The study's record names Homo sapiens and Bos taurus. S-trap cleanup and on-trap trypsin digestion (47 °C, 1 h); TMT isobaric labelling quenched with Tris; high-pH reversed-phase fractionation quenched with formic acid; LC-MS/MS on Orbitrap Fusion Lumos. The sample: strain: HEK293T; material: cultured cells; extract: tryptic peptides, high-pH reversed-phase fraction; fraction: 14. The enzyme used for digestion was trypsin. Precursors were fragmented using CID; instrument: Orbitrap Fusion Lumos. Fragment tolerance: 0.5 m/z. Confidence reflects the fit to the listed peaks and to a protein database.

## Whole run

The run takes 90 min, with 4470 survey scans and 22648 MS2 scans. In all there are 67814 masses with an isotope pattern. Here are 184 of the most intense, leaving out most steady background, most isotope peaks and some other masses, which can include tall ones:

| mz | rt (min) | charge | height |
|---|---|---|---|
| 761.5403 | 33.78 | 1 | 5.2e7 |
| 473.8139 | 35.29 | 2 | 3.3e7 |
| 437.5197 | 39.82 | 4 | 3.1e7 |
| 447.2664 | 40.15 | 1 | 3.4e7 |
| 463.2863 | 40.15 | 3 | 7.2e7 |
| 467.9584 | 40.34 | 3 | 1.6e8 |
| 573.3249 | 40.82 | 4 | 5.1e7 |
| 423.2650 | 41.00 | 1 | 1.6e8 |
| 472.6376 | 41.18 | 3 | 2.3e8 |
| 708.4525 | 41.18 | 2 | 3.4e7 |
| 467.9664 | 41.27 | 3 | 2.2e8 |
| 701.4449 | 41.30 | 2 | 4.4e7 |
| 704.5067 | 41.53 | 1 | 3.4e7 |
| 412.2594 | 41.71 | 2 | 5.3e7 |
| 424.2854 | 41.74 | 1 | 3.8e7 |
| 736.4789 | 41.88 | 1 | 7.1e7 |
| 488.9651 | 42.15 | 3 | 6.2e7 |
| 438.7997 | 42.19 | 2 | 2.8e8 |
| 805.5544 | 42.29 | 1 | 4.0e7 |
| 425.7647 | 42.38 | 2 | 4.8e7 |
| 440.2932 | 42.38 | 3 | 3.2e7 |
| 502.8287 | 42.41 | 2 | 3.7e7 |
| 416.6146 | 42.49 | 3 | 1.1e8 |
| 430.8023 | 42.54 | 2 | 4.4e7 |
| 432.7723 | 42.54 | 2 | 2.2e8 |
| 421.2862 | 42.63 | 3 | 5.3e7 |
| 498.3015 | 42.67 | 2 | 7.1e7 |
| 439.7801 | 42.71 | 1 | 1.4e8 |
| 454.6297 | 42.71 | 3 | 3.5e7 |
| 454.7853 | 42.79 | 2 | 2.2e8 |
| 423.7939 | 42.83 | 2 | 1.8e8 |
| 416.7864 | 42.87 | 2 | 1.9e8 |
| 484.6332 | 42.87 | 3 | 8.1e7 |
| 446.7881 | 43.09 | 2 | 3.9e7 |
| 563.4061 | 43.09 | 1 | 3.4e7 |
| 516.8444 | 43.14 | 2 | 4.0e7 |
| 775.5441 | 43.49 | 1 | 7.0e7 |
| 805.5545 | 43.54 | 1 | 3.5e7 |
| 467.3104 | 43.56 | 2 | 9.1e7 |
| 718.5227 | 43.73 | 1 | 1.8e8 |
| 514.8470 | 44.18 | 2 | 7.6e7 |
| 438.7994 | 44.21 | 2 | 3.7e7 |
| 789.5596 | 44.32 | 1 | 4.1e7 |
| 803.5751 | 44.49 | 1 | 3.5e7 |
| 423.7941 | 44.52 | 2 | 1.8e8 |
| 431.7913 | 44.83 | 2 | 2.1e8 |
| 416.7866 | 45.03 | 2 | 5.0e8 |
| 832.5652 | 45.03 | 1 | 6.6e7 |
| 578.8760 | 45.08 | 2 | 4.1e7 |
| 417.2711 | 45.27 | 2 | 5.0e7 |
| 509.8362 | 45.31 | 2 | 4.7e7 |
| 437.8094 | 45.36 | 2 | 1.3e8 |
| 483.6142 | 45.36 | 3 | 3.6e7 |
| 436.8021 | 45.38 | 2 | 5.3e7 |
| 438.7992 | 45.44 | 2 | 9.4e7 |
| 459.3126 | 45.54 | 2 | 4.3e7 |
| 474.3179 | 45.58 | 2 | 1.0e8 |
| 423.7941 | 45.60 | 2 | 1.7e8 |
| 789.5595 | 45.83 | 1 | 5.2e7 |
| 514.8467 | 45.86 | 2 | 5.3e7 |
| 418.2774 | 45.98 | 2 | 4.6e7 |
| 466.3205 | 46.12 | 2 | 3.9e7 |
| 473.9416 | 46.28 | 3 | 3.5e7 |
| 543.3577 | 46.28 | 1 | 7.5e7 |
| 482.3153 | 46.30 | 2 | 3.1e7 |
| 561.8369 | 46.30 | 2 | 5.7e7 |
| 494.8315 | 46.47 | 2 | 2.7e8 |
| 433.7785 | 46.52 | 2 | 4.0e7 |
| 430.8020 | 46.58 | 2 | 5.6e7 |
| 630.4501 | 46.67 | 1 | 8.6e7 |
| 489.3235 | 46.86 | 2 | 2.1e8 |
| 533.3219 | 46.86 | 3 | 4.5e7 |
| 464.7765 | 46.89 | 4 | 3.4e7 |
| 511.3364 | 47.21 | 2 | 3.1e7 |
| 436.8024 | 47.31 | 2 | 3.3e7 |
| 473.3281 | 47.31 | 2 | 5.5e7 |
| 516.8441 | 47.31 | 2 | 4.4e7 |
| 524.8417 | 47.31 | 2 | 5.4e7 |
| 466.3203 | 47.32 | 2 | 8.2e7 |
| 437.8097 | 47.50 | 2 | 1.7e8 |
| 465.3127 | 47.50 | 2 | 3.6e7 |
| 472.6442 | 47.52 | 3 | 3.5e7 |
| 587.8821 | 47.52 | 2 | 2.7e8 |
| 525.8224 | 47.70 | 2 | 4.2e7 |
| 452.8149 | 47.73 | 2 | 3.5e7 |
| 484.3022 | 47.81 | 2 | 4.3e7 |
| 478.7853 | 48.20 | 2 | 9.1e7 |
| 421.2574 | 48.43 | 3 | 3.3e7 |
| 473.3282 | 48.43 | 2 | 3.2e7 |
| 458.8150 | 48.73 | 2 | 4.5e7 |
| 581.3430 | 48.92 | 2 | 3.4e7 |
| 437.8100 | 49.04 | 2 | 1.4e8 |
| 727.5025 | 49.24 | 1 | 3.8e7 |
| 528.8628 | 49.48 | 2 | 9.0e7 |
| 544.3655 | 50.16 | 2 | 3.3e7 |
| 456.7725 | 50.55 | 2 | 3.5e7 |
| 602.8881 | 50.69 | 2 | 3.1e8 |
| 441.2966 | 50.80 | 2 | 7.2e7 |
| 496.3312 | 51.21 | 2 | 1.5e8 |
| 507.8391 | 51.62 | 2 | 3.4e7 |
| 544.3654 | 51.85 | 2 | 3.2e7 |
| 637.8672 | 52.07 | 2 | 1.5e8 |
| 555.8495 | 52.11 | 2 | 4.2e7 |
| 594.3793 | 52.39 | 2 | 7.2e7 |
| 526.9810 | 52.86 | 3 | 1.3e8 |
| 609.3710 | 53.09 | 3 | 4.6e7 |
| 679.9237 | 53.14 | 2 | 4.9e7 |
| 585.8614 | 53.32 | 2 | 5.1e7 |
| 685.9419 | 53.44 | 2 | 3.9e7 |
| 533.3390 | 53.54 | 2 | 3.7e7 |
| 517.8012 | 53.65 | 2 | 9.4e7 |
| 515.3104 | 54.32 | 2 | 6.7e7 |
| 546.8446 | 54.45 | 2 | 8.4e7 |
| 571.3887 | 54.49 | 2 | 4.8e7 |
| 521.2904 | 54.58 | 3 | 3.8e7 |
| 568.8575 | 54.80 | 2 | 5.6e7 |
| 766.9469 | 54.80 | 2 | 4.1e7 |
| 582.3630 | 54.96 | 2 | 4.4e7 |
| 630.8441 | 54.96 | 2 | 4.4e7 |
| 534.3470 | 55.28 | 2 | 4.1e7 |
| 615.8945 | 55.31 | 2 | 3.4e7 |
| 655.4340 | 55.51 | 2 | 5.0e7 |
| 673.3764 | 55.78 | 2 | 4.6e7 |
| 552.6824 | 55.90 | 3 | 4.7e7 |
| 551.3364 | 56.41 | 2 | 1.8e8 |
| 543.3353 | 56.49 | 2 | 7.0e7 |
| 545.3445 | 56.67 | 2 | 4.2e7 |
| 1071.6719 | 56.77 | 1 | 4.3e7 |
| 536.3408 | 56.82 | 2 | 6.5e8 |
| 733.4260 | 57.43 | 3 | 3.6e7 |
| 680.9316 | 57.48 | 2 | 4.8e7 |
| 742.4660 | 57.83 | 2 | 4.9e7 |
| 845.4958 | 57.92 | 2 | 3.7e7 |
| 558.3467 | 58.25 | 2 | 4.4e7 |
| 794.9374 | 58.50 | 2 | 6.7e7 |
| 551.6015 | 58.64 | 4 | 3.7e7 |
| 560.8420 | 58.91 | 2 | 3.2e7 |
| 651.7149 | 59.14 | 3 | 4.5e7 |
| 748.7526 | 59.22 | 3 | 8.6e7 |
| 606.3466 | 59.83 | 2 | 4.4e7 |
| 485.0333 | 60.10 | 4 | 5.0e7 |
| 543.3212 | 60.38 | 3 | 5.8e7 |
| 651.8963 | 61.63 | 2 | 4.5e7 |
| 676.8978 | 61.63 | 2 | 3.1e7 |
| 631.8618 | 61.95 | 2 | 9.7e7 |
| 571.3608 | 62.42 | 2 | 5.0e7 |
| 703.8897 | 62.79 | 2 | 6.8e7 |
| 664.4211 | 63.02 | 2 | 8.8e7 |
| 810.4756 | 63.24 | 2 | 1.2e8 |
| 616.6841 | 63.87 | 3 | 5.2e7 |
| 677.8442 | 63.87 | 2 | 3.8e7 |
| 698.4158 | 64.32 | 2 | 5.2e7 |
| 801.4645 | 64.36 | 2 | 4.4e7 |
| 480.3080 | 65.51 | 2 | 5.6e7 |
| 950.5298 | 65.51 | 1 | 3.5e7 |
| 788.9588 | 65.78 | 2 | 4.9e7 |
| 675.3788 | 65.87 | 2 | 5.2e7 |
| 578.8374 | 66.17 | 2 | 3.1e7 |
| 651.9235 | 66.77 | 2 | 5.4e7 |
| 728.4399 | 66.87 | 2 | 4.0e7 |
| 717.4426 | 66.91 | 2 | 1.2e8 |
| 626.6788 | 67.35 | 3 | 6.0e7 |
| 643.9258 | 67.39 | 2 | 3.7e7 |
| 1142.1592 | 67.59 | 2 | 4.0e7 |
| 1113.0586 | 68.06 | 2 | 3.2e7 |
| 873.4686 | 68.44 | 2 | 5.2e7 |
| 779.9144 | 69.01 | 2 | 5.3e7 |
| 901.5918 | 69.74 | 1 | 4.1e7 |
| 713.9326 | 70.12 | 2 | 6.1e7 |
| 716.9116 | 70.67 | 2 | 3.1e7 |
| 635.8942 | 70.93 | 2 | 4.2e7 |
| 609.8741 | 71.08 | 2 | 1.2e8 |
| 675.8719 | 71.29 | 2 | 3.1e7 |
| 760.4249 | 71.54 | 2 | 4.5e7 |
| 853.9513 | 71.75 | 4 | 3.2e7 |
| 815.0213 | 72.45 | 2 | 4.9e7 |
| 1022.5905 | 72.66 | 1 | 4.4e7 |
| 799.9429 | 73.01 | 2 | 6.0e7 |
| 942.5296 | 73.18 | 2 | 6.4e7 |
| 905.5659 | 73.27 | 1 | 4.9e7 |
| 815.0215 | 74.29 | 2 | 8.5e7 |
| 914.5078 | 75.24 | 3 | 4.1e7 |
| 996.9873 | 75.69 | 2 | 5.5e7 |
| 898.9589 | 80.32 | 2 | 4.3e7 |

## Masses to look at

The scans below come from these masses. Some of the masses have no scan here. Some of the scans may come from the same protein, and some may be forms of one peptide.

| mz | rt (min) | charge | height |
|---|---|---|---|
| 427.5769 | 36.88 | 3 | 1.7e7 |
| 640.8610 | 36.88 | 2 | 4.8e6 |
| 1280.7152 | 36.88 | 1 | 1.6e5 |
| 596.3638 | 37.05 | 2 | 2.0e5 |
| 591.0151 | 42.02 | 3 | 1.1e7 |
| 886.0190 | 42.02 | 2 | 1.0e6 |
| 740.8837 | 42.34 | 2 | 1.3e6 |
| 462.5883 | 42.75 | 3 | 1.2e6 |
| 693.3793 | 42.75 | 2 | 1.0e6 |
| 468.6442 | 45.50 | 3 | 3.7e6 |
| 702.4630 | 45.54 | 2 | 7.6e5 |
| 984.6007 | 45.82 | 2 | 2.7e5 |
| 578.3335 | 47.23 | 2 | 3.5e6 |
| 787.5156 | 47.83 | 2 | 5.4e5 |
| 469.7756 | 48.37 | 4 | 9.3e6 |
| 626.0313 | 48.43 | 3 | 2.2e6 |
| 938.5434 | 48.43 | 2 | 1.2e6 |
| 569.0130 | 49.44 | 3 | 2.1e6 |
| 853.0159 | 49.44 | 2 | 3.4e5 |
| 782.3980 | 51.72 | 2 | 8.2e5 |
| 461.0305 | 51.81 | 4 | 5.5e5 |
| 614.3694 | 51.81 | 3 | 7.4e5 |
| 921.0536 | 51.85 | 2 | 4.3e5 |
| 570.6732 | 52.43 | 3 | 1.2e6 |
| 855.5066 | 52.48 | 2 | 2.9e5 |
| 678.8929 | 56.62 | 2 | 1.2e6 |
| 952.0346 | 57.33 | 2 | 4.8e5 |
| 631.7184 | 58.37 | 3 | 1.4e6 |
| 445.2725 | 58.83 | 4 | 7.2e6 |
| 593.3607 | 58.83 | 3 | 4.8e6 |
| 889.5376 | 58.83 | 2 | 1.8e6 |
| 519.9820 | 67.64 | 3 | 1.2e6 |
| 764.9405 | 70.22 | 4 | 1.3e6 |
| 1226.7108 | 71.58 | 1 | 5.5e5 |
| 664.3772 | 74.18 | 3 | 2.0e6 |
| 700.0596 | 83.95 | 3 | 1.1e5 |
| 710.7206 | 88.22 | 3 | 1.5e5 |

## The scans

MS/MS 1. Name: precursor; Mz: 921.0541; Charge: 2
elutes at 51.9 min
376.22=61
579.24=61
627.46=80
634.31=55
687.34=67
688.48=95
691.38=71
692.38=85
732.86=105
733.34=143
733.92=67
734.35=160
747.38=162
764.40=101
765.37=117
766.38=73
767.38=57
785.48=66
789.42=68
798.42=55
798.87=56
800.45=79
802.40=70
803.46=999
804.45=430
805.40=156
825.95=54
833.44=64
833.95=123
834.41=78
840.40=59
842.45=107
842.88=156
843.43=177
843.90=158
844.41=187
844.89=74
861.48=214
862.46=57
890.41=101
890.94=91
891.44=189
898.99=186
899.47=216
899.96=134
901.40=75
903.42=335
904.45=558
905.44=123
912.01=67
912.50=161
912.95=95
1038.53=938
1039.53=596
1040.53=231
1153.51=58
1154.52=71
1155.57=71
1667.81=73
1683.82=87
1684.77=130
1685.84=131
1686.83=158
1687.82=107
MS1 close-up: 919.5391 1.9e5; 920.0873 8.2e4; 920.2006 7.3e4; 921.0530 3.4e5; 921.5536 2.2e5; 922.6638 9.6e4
Identified fragments: 627.46 is b7++; 687.34 is y6+; 688.48 is b2+; 691.38 is b8++; 785.48 is b3-H2O+; 800.45 is y7+; 803.46 is b3+; 804.45 is b3+ M+1; 833.95 is b11++; 901.40 is y8+; 912.01 is parent-H2O++; 1038.53 is y9+; 1039.53 is y9+ M+1; 1153.51 is y10+; 1154.52 is b6+
Peptide: [TMT6plex]-TK[TMT6plex]DHTLVQTIAR
Match probability: 99%

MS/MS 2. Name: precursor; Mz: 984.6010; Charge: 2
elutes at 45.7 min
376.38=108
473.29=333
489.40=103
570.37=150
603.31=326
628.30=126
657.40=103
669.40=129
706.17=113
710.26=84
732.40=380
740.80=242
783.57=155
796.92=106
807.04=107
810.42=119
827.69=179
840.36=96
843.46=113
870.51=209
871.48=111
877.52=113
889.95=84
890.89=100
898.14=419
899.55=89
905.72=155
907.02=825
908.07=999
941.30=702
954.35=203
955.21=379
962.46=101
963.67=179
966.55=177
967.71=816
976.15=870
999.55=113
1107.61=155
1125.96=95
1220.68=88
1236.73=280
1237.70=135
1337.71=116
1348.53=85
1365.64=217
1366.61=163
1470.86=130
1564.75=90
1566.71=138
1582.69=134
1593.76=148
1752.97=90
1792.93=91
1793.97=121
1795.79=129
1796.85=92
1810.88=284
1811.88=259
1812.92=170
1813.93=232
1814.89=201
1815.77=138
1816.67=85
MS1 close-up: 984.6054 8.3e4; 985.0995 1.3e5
Identified fragments: 376.38 is y1+; 489.40 is y2+; 603.31 is y3+; 732.40 is y4+; 796.92 is b9++; 843.46 is y5-H2O+; 1107.61 is b5+; 1236.73 is b6+; 1237.70 is b6+ M+1; 1337.71 is y7-H2O+ or a7+; 1365.64 is b7+; 1366.61 is b7+ M+1; 1582.69 is y9+
Peptide: [TMT6plex]-RLNK[TMT6plex]HEENLK[TMT6plex]
Match probability: 75%

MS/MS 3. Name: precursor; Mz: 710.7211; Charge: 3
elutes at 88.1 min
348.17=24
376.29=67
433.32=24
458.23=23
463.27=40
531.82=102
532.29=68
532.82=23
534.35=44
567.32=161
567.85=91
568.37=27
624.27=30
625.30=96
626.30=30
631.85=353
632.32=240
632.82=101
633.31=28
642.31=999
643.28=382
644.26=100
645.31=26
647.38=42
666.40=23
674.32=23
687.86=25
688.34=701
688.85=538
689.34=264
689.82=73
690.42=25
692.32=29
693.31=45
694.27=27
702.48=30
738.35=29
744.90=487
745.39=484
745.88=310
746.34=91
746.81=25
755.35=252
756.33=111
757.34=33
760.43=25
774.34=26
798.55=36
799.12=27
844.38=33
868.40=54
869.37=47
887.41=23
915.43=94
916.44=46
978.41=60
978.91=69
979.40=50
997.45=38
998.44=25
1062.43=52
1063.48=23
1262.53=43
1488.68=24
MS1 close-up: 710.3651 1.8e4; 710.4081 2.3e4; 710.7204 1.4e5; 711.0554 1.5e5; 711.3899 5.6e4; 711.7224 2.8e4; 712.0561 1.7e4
Identified fragments: nothing assigned
Peptide: not identified

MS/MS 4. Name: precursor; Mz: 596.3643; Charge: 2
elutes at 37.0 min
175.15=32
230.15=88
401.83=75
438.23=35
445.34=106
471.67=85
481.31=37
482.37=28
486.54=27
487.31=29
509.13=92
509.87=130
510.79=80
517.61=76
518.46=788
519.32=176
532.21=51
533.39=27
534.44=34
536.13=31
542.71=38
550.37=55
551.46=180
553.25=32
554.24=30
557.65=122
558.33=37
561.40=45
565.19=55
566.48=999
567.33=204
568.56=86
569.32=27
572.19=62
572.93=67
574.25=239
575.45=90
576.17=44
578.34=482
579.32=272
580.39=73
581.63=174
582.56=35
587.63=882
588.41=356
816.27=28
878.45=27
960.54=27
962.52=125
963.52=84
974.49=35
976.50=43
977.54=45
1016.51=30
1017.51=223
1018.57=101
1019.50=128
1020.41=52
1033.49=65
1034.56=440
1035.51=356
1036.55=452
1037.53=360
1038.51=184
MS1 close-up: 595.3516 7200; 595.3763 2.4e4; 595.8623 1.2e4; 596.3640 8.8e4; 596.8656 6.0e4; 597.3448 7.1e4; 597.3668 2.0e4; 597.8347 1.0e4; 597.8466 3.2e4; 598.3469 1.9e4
Identified fragments: 175.15 is y1+; 438.23 is y7++; 445.34 is b5++; 518.46 is y6+; 519.32 is y6+ M+1; 587.63 is parent-H2O++; 960.54 is b6+; 1017.51 is b7+; 1018.57 is b7+ M+1
Peptide: [TMT6plex]-SK[TMT6plex]GASAGR
Match probability: 95%

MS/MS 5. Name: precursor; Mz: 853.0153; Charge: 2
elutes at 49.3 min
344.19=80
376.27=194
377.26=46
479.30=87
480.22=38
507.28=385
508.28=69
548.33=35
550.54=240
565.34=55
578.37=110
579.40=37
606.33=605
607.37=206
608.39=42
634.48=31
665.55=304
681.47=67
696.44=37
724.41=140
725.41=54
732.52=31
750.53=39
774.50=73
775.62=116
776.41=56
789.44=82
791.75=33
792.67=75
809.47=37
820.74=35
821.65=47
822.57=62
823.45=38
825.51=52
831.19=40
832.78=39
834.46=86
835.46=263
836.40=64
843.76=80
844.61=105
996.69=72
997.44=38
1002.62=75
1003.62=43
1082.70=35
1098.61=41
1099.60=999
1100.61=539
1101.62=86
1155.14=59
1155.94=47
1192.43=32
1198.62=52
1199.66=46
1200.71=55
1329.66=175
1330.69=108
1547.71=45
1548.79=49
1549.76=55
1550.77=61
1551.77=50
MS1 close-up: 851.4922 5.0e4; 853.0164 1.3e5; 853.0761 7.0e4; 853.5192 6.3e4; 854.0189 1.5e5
Identified fragments: 344.19 is b1+; 376.27 is y1+; 377.26 is y1+ M+1; 479.30 is a2+; 507.28 is b2+; 508.28 is b2+ M+1; 548.33 is y3+; 550.54 is y6++; 578.37 is a3+; 606.33 is b3+; 607.37 is b3+ M+1; 665.55 is b8++; 681.47 is y8++; 843.76 is parent-H2O++; 1002.62 is y5+; 1003.62 is y5+ M+1; 1082.70 is y6-NH3+; 1099.60 is y6+; 1100.61 is y6+ M+1; 1329.66 is b8+; 1330.69 is b8+ M+1
Peptide: [TMT6plex]-NYVPPK[TMT6plex]GDK[TMT6plex]
Match probability: 99%

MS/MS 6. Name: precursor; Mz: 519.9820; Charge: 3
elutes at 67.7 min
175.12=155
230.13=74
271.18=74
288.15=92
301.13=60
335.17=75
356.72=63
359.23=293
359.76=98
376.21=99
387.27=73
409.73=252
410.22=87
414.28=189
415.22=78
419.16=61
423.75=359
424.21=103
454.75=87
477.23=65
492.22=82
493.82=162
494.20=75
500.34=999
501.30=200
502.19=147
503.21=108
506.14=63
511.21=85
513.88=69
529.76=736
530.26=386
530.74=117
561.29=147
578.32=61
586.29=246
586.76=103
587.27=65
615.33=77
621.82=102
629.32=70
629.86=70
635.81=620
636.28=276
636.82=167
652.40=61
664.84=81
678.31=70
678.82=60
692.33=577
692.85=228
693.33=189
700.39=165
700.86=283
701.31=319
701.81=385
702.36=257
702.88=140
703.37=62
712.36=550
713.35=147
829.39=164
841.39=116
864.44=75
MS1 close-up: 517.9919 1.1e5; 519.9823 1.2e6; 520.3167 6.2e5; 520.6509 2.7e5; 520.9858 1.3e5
Identified fragments: 175.12 is y1+; 271.18 is y2-NH3+; 288.15 is y2+; 301.13 is b1+; 356.72 is y6++; 359.23 is b4++; 387.27 is y3+; 414.28 is b2+; 423.75 is b5++; 500.34 is y4+; 501.30 is y4+ M+1; 529.76 is b7++; 561.29 is b3+; 586.29 is b8++; 615.33 is y5+; 629.32 is y10++; 635.81 is b9++; 692.33 is b10++; 700.39 is b4-NH3+; 712.36 is y6+; 713.35 is y6+ M+1; 841.39 is y7+
Peptide: [TMT6plex]-ALFRQ[Deamidated]PDLVLR
Match probability: 99%

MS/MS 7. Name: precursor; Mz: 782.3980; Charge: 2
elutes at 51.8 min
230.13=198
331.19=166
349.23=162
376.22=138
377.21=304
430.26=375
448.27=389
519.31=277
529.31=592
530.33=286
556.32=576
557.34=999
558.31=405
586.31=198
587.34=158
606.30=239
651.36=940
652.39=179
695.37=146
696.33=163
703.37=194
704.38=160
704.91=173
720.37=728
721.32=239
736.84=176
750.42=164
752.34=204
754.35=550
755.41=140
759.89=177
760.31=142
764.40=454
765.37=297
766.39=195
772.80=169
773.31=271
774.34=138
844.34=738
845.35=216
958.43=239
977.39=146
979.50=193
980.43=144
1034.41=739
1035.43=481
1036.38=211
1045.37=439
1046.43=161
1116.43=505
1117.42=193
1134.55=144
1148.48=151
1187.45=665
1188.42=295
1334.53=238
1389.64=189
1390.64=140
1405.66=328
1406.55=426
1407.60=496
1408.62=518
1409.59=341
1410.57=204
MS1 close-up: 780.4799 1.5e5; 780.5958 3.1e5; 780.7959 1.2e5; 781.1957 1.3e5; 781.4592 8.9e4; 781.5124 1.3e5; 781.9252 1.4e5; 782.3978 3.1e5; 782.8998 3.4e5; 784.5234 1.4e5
Identified fragments: 349.23 is a1+; 377.21 is b1+; 430.26 is b2-H2O+; 448.27 is b2+; 519.31 is b3+; 606.30 is b4+; 703.37 is b5-NH3+; 720.37 is b5+; 721.32 is b5+ M+1; 773.31 is parent-H2O++; 844.34 is y7+; 845.35 is y7+ M+1; 958.43 is y8+; 977.39 is b7+; 1034.41 is b8+; 1035.43 is b8+ M+1; 1045.37 is y9+; 1046.43 is y9+ M+1; 1116.43 is y10+; 1117.42 is y10+ M+1; 1148.48 is b9+; 1187.45 is y11+; 1188.42 is y11+ M+1; 1389.64 is b11+; 1390.64 is b11+ M+1
Peptide: [TMT6plex]-FAASNPC[Carbamidomethyl]GNIQR
Match probability: 99%

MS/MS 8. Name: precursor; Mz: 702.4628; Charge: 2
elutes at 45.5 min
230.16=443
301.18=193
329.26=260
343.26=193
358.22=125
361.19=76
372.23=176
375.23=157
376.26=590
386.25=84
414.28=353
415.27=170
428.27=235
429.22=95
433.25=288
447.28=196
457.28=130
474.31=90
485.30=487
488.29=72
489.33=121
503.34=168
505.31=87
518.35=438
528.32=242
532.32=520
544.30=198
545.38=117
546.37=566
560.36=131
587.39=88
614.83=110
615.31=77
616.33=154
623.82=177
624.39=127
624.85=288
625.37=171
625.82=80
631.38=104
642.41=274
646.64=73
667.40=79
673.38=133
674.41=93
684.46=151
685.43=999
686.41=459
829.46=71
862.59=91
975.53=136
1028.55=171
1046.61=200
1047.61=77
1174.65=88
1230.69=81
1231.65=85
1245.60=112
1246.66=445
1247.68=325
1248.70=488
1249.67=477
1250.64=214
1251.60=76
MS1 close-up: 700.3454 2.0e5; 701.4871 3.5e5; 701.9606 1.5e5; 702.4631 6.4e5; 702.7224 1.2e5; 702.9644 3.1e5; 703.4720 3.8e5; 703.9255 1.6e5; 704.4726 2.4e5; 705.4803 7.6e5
Identified fragments: 301.18 is b1+; 358.22 is y1-H2O+; 372.23 is b2+; 376.26 is y1+; 505.31 is y2+; 862.59 is y3+; 975.53 is y4+; 1028.55 is b6+
Peptide: [TMT6plex]-AAGLK[TMT6plex]EK[TMT6plex]
Match probability: 90%

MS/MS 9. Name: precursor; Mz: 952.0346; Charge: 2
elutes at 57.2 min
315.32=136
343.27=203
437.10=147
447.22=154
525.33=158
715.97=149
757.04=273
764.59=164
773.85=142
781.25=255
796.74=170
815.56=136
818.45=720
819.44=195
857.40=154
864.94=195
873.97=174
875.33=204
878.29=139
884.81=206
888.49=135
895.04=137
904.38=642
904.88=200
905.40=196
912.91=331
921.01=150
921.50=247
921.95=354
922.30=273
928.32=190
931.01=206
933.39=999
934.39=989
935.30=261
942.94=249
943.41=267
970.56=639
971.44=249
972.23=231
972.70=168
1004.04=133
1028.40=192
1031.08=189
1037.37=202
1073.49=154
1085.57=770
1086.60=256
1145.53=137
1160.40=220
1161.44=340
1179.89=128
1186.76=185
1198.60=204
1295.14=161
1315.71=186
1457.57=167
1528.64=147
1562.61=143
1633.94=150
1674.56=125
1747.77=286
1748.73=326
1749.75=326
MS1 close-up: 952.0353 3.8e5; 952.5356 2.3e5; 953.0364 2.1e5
Identified fragments: 315.32 is a1+; 343.27 is b1+; 447.22 is y2+; 764.59 is b11++; 818.45 is b5+; 819.44 is b5+ M+1; 933.39 is b6+; 942.94 is parent-H2O++; 970.56 is y6+; 971.44 is y6+ M+1; 1085.57 is y7+; 1086.60 is y7+ M+1
Peptide: [TMT6plex]-IFVNDDRHVMAK[TMT6plex]
Match probability: 90%

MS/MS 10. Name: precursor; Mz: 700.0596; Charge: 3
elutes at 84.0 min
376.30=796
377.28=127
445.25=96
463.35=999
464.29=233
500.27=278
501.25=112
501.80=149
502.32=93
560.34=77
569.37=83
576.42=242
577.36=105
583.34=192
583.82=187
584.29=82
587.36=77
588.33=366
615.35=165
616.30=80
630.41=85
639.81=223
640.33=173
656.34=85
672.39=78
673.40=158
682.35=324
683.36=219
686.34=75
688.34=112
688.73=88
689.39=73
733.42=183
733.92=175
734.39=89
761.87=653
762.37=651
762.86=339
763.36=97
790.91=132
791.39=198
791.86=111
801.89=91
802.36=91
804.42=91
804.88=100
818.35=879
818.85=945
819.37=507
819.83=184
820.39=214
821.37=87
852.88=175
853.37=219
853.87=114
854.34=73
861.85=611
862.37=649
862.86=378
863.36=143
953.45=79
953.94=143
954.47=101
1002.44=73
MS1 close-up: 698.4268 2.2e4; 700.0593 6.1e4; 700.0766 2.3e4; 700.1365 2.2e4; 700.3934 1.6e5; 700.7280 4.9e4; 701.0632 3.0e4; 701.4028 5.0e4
Identified fragments: 376.30 is y1+; 445.25 is b5++ or y2-H2O+; 463.35 is y2+; 464.29 is y2+ M+1; 501.80 is b6++; 576.42 is y3+; 577.36 is y3+ M+1; 583.34 is b7++; 639.81 is b8++; 688.34 is y4-NH3+ or b9-H2O++; 761.87 is b10++; 818.85 is b11++; 862.37 is b12++; 1002.44 is b6+
Peptide: [TMT6plex]-FHFIDIYLDELSK[TMT6plex]
Match probability: 99%

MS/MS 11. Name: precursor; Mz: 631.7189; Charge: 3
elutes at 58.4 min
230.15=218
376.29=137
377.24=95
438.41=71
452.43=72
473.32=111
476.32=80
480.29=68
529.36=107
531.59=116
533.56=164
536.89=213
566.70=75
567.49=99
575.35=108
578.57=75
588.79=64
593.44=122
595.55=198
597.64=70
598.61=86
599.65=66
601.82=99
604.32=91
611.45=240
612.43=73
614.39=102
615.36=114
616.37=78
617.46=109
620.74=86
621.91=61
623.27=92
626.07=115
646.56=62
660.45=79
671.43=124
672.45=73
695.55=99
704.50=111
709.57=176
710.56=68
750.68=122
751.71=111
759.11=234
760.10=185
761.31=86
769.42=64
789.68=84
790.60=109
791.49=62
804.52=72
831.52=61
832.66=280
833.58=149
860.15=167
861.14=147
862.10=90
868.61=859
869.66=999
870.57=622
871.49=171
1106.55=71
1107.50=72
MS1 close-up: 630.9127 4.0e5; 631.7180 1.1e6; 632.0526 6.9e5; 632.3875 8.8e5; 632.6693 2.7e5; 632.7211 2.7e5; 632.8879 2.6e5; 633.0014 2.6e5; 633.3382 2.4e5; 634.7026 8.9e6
Identified fragments: 376.29 is y1+; 476.32 is b2+; 531.59 is b5++; 575.35 is b3+; 595.55 is y6++; 614.39 is y3-H2O+; 615.36 is y3-NH3+; 626.07 is parent-H2O+++; 695.55 is b8++; 704.50 is b4+; 709.57 is y8++; 759.11 is y9++; 832.66 is y5+; 833.58 is y5+ M+1
Peptide: [TMT6plex]-FVVEK[TMT6plex]AEQQK[TMT6plex]
Match probability: 99%

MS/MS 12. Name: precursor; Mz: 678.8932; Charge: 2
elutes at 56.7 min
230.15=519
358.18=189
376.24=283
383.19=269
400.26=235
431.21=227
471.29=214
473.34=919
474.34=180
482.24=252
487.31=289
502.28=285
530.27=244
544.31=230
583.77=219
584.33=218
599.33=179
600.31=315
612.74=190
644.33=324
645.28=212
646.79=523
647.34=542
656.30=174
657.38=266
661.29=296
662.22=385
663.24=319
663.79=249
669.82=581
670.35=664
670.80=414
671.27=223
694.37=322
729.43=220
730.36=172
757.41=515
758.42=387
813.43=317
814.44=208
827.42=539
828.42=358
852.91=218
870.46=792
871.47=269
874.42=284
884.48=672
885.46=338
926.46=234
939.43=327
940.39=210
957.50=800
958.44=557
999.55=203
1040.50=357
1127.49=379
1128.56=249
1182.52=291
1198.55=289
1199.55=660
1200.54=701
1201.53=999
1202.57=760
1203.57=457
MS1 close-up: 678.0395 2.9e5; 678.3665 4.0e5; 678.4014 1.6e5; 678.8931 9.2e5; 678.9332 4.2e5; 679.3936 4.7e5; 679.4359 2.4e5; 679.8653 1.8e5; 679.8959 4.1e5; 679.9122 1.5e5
Identified fragments: 383.19 is y3-NH3+; 400.26 is y3+; 431.21 is b2+; 487.31 is y4+; 502.28 is a3+; 530.27 is b3+; 600.31 is y5+; 644.33 is b5+; 669.82 is parent-H2O++; 729.43 is a6+; 757.41 is b6+; 827.42 is y8+; 828.42 is y8+ M+1; 870.46 is b7+; 871.47 is b7+ M+1; 926.46 is y9+; 957.50 is b8+; 958.44 is b8+ M+1; 1040.50 is y10+; 1182.52 is b10+
Peptide: [TMT6plex]-SNVGGLLSPQR
Match probability: 99%

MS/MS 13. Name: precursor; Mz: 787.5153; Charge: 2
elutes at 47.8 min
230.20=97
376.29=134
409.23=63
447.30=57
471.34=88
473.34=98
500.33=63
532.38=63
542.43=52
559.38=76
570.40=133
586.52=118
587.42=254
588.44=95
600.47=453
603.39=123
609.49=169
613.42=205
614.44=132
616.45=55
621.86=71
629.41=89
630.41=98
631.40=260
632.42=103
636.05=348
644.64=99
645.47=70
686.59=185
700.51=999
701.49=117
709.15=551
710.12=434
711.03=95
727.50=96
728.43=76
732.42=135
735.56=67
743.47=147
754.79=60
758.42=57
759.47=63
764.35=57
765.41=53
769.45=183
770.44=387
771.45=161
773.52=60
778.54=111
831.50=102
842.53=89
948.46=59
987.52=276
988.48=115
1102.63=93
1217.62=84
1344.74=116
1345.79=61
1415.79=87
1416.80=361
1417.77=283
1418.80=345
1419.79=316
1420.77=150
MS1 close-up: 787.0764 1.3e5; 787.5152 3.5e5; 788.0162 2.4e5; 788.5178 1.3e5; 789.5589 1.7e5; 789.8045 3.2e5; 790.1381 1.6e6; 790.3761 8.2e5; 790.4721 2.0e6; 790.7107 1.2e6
Identified fragments: nothing assigned
Peptide: no confident match

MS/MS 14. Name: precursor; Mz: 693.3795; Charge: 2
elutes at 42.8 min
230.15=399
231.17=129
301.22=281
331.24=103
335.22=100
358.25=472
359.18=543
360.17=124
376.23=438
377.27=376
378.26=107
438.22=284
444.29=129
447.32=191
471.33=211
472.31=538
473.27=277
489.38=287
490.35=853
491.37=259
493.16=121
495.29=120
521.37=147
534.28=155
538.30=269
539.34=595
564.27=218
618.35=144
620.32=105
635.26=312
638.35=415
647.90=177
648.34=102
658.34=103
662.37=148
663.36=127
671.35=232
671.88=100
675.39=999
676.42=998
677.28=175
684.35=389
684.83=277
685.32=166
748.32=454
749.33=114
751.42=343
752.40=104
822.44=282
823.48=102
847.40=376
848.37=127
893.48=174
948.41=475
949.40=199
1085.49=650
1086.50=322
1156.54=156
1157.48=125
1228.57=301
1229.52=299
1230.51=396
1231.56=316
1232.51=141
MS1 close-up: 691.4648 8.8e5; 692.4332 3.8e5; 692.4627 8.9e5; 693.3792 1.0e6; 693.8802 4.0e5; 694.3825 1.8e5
Identified fragments: 301.22 is b1+; 376.23 is b5++; 438.22 is b2+; 447.32 is b7++; 493.16 is y4+; 539.34 is b3+; 564.27 is y5+; 620.32 is b4-H2O+; 635.26 is y6+; 638.35 is b4+; 684.35 is parent-H2O++; 748.32 is y7+; 749.33 is y7+ M+1; 751.42 is b5+; 752.40 is b5+ M+1; 822.44 is b6+; 823.48 is b6+ M+1; 847.40 is y8+; 848.37 is y8+ M+1; 893.48 is b7+; 948.41 is y9+; 949.40 is y9+ M+1; 1085.49 is y10+; 1086.50 is y10+ M+1
Peptide: [TMT6plex]-AHTVLAASC[Carbamidomethyl]AR
Match probability: 99%

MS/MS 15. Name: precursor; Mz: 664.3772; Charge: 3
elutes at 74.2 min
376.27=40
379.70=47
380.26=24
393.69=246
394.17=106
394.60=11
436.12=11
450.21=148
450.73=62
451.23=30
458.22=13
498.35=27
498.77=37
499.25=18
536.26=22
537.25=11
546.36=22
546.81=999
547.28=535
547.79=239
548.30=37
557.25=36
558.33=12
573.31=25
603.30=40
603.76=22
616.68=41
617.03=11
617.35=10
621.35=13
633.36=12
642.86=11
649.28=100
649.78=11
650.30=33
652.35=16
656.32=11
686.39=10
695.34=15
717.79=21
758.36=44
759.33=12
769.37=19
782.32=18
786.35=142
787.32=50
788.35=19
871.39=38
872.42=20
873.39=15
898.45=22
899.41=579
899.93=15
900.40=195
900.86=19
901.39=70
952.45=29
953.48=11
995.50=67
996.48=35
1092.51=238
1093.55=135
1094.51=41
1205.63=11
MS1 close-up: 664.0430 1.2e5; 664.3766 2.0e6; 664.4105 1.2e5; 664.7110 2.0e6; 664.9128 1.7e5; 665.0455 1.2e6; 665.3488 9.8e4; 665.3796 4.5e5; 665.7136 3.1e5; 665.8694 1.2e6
Identified fragments: nothing assigned
Peptide: not identified

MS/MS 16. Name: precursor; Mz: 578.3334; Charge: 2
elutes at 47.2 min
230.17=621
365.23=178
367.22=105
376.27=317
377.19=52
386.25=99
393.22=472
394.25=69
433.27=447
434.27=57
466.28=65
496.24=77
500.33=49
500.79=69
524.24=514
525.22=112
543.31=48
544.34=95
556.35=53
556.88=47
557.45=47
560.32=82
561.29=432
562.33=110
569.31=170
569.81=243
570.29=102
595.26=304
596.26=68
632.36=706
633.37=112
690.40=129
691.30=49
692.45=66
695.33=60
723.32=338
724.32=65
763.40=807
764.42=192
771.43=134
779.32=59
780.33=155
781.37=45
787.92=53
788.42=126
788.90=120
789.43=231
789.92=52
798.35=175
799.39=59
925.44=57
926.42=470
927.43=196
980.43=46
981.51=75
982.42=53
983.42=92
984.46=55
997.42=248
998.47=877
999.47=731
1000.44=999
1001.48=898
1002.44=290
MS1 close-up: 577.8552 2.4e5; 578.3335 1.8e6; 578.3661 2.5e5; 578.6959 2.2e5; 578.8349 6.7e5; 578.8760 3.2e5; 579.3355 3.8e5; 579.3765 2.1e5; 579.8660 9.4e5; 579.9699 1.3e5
Identified fragments: nothing assigned
Peptide: no peptide assigned

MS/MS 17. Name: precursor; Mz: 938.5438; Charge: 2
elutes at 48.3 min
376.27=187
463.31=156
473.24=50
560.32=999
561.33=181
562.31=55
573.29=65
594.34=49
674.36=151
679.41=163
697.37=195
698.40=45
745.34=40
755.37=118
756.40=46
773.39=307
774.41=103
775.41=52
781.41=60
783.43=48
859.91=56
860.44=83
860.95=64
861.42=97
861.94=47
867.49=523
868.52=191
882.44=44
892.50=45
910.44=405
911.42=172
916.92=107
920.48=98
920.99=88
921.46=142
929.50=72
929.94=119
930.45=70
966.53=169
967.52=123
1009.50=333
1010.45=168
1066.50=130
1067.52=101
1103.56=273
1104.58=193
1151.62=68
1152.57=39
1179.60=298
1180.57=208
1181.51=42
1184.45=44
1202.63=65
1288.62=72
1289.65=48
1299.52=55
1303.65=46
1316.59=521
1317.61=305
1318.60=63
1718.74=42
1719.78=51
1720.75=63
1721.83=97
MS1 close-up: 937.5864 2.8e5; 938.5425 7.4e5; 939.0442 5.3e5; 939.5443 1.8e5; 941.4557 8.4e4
Identified fragments: 376.27 is y1+; 463.31 is y2+; 560.32 is y3+; 561.33 is y3+ M+1; 573.29 is b4+; 674.36 is b5+; 679.41 is y4-H2O+; 697.37 is y4+; 698.40 is y4+ M+1; 745.34 is a6+; 755.37 is b6-H2O+; 773.39 is b6+; 774.41 is b6+ M+1; 867.49 is y6+; 868.52 is y6+ M+1; 882.44 is a7+; 892.50 is b7-H2O+; 910.44 is b7+; 911.42 is b7+ M+1; 929.50 is parent-H2O++; 966.53 is y7+; 967.52 is y7+ M+1; 1009.50 is b8+; 1010.45 is b8+ M+1; 1066.50 is b9+; 1067.52 is b9+ M+1; 1103.56 is y8+; 1104.58 is y8+ M+1; 1151.62 is a10+; 1179.60 is b10+; 1180.57 is b10+ M+1; 1202.63 is y9+; 1288.62 is a11+; 1299.52 is b11-NH3+; 1303.65 is y10+; 1316.59 is b11+; 1317.61 is b11+ M+1
Peptide: [TMT6plex]-ANGTTVHVGIHPSK[TMT6plex]
Match probability: 99%

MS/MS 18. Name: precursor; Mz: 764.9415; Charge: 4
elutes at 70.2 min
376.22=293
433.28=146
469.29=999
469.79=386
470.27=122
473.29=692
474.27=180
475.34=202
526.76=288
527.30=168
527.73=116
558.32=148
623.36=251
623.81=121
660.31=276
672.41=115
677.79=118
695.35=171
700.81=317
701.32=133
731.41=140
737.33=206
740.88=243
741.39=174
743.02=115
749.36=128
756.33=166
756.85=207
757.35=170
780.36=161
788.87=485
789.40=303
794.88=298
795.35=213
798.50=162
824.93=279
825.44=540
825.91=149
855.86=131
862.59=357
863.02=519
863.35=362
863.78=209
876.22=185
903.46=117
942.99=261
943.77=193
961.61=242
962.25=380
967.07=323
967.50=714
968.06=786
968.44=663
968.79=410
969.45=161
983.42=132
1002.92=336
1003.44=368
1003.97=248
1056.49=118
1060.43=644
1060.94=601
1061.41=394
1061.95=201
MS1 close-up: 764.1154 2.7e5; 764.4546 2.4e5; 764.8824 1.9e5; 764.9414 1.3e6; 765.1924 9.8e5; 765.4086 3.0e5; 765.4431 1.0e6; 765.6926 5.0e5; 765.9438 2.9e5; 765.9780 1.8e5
Identified fragments: 376.22 is y1+; 433.28 is y2+; 558.32 is b4+; 700.81 is y12+++; 731.41 is b10++; 788.87 is b11++; 798.50 is y10++; 1003.44 is b15++; 1060.43 is b16++
Peptide: [TMT6plex]-GTAVVNGEFK[TMT6plex]DLSLDDFK[TMT6plex]GK[TMT6plex]
Match probability: 90%

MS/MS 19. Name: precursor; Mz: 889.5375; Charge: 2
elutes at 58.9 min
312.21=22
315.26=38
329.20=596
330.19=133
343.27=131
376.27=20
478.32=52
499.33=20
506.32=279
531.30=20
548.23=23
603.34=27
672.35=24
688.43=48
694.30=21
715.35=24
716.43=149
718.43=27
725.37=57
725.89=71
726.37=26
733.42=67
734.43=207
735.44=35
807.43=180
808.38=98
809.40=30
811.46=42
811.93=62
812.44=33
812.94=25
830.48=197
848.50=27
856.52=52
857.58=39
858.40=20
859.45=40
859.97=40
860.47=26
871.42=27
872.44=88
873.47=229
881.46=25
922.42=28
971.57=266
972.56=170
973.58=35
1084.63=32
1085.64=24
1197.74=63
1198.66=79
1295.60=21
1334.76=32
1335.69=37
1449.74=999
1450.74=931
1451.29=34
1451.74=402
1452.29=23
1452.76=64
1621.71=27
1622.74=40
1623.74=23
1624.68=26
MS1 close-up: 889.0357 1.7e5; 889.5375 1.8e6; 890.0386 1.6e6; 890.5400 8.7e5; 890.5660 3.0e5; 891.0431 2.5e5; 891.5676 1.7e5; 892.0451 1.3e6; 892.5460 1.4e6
Identified fragments: 312.21 is y3-NH3+; 329.20 is y3+; 499.33 is b3+; 694.30 is y6+; 716.43 is b9-H2O++; 807.43 is y7+; 808.38 is y7+ M+1; 856.52 is b4+; 922.42 is y8+; 971.57 is b5+; 972.56 is b5+ M+1; 1084.63 is b6+; 1085.64 is b6+ M+1; 1197.74 is b7+; 1334.76 is b8+; 1449.74 is b9+; 1450.74 is b9+ M+1
Peptide: [TMT6plex]-GIVK[TMT6plex]DIIHDPGR
Match probability: 98%

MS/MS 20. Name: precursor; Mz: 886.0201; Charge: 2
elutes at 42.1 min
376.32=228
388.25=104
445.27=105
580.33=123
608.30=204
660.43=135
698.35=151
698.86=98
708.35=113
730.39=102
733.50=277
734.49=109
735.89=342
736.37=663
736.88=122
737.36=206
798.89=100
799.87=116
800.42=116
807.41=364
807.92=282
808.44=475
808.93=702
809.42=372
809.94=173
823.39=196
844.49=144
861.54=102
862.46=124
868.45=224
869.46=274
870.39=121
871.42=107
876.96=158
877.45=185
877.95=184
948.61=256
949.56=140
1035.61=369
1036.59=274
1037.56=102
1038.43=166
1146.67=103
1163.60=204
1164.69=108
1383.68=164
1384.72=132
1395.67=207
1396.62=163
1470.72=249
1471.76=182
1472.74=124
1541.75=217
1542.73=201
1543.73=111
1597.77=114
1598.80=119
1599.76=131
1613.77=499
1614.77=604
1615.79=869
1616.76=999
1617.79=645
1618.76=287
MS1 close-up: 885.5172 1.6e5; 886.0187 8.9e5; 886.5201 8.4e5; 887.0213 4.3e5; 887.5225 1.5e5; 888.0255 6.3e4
Identified fragments: 376.32 is y1+; 388.25 is b2+; 445.27 is b3+; 580.33 is a4+; 608.30 is b4+; 698.35 is b9++; 708.35 is a5+; 733.50 is y2+; 734.49 is y2+ M+1; 735.89 is y9++; 736.37 is b5+; 823.39 is b6+; 844.49 is y3-NH3+; 861.54 is y3+; 876.96 is parent-H2O++; 948.61 is y4+; 949.56 is y4+ M+1; 1035.61 is y5+; 1036.59 is y5+ M+1; 1038.43 is b8+; 1146.67 is y6-NH3+; 1163.60 is y6+; 1164.69 is y6+ M+1; 1383.68 is y8+; 1384.72 is y8+ M+1; 1395.67 is b9+; 1396.62 is b9+ M+1; 1470.72 is y9+; 1471.76 is y9+ M+1
Peptide: [TMT6plex]-ASGYQSSQK[TMT6plex]K[TMT6plex]
Match probability: 99%

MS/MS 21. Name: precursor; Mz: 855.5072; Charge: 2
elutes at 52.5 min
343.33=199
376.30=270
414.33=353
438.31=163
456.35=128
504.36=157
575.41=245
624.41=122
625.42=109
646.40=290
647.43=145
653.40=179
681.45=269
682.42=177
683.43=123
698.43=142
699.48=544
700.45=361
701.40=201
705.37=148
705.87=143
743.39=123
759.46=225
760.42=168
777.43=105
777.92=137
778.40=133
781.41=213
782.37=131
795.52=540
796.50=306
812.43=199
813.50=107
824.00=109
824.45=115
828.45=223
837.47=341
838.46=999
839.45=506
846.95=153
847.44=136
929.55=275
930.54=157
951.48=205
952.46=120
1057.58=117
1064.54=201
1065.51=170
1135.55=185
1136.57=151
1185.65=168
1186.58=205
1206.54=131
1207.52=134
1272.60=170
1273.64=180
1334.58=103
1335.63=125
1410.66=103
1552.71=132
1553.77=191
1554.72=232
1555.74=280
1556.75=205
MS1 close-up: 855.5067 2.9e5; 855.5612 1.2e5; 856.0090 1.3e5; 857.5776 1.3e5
Identified fragments: 376.30 is y1+; 438.31 is b2+; 504.36 is y2+; 575.41 is y3+; 646.40 is y4+; 647.43 is y4+ M+1; 653.40 is b5+; 705.37 is y12++; 759.46 is y5+; 781.41 is b6+; 782.37 is b6+ M+1; 838.46 is b7+; 839.45 is b7+ M+1; 929.55 is y7+; 930.54 is y7+ M+1; 951.48 is b8+; 952.46 is b8+ M+1; 1057.58 is y8+; 1064.54 is b9+; 1065.51 is b9+ M+1; 1135.55 is b10+; 1136.57 is b10+ M+1; 1185.65 is y10+; 1206.54 is b11+; 1272.60 is y11+; 1334.58 is b12+
Peptide: [TMT6plex]-AHSGAQGLLAAQK[TMT6plex]
Match probability: 99%

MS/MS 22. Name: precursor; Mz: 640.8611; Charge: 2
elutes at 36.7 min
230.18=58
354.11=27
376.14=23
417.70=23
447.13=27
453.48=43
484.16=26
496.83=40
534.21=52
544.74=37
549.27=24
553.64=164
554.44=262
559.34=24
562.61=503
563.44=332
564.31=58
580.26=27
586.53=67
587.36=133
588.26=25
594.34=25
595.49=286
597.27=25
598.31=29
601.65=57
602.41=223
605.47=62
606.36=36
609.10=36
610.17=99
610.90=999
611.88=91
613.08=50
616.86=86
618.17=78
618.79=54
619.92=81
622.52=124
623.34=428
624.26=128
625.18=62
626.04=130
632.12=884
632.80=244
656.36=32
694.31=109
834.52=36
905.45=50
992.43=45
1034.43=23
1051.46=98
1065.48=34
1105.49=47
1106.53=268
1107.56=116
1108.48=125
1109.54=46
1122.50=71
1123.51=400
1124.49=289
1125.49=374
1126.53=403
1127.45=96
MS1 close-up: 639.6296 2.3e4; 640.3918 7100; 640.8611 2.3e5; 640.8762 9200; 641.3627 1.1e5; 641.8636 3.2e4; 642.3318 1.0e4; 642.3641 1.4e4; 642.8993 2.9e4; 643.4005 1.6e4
Identified fragments: 376.14 is y3+; 447.13 is y4+; 534.21 is y5+; 559.34 is a1+; 587.36 is b1+; 588.26 is b1+ M+1; 632.12 is parent-H2O++; 694.31 is y6+; 834.52 is b3+; 905.45 is b4+; 992.43 is b5+; 1106.53 is b6+; 1107.56 is b6+ M+1
Peptide: [TMT6plex]-K[TMT6plex]C[Carbamidomethyl]SASNR
Match probability: 99%

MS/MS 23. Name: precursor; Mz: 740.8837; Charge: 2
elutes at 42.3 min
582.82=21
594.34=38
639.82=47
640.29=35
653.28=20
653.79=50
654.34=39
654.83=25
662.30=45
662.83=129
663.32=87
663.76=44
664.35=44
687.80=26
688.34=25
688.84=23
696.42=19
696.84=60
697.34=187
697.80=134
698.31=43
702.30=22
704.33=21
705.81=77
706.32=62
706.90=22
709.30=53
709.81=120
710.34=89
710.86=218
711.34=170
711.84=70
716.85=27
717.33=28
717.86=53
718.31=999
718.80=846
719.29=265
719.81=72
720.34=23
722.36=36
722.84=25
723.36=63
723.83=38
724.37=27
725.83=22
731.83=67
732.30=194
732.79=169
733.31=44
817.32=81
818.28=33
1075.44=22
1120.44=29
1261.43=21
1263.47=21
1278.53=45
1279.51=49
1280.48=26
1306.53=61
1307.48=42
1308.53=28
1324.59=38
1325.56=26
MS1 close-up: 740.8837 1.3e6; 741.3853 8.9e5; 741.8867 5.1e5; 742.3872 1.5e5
Identified fragments: 704.33 is b4-NH3+; 732.79 is parent-NH3++; 817.32 is y10+; 818.28 is y10+ M+1; 1120.44 is b11+; 1306.53 is b12+; 1307.48 is b12+ M+1
Peptide: [TMT6plex]-SYR[Dimethyl]GGGGGGGGWR
Match probability: 40%

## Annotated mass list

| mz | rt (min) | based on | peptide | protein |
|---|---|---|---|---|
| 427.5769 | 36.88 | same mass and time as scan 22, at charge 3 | [TMT6plex]-K[TMT6plex]C[Carbamidomethyl]SASNR | RPS21 |
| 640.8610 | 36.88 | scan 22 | [TMT6plex]-K[TMT6plex]C[Carbamidomethyl]SASNR | RPS21 |
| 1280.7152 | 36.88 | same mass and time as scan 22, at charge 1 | [TMT6plex]-K[TMT6plex]C[Carbamidomethyl]SASNR | RPS21 |
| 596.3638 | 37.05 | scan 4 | [TMT6plex]-SK[TMT6plex]GASAGR | SMARCC1 |
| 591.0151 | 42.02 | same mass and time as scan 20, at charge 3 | [TMT6plex]-ASGYQSSQK[TMT6plex]K[TMT6plex] | HDGF |
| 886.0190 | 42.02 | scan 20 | [TMT6plex]-ASGYQSSQK[TMT6plex]K[TMT6plex] | HDGF |
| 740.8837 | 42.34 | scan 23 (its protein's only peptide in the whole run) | [TMT6plex]-SYR[Dimethyl]GGGGGGGGWR (only a guess) | TRA2B, if the peptide is right (rests on one peptide) |
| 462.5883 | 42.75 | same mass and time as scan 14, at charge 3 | [TMT6plex]-AHTVLAASC[Carbamidomethyl]AR | THEM6 |
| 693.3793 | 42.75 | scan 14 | [TMT6plex]-AHTVLAASC[Carbamidomethyl]AR | THEM6 |
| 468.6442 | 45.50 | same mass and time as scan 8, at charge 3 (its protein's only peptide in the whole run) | [TMT6plex]-AAGLK[TMT6plex]EK[TMT6plex] | HPSE2 (rests on one peptide) |
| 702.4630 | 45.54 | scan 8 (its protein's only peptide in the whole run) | [TMT6plex]-AAGLK[TMT6plex]EK[TMT6plex] | HPSE2 (rests on one peptide) |
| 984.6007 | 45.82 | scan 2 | [TMT6plex]-RLNK[TMT6plex]HEENLK[TMT6plex] (uncertain) | RPL35, if the peptide is right |
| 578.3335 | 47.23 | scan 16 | unassigned | - |
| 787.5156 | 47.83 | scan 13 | unassigned | - |
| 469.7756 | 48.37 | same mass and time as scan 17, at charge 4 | [TMT6plex]-ANGTTVHVGIHPSK[TMT6plex] | RPL26 (or a close relative) |
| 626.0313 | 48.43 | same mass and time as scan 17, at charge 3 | [TMT6plex]-ANGTTVHVGIHPSK[TMT6plex] | RPL26 (or a close relative) |
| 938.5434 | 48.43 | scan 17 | [TMT6plex]-ANGTTVHVGIHPSK[TMT6plex] | RPL26 (or a close relative) |
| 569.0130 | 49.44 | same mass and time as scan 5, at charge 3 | [TMT6plex]-NYVPPK[TMT6plex]GDK[TMT6plex] | HMGB2 |
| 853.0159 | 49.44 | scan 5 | [TMT6plex]-NYVPPK[TMT6plex]GDK[TMT6plex] | HMGB2 |
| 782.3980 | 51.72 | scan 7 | [TMT6plex]-FAASNPC[Carbamidomethyl]GNIQR | MDN1 |
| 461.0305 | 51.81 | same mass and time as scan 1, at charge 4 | [TMT6plex]-TK[TMT6plex]DHTLVQTIAR | RRP1B |
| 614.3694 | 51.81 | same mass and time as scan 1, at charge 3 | [TMT6plex]-TK[TMT6plex]DHTLVQTIAR | RRP1B |
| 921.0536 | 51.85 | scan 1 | [TMT6plex]-TK[TMT6plex]DHTLVQTIAR | RRP1B |
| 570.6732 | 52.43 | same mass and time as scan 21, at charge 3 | [TMT6plex]-AHSGAQGLLAAQK[TMT6plex] | YARS2 |
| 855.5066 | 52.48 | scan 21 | [TMT6plex]-AHSGAQGLLAAQK[TMT6plex] | YARS2 |
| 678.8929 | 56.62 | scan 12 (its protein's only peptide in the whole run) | [TMT6plex]-SNVGGLLSPQR | EYA3 (rests on one peptide) |
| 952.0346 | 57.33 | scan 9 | [TMT6plex]-IFVNDDRHVMAK[TMT6plex] | ILF3 |
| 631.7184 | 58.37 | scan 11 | [TMT6plex]-FVVEK[TMT6plex]AEQQK[TMT6plex] | PHB1 |
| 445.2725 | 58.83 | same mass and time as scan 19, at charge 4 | [TMT6plex]-GIVK[TMT6plex]DIIHDPGR | RPL8 |
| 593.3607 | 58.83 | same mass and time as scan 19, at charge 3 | [TMT6plex]-GIVK[TMT6plex]DIIHDPGR | RPL8 |
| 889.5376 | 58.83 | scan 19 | [TMT6plex]-GIVK[TMT6plex]DIIHDPGR | RPL8 |
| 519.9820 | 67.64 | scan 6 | [TMT6plex]-ALFRQ[Deamidated]PDLVLR | GEMIN4 |
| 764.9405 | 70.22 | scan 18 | [TMT6plex]-GTAVVNGEFK[TMT6plex]DLSLDDFK[TMT6plex]GK[TMT6plex] | PRDX3 |
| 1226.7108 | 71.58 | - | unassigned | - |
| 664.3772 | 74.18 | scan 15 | unassigned | - |
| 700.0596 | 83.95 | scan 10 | [TMT6plex]-FHFIDIYLDELSK[TMT6plex] | RRP1B |
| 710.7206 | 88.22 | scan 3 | unassigned | - |

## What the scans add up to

- Scans 1 and 10: 2 peptides of Ribosomal RNA processing protein 1 homolog B (RRP1B, Q14684). These scans cover residues 166-178 and 203-214 of its 758 residues.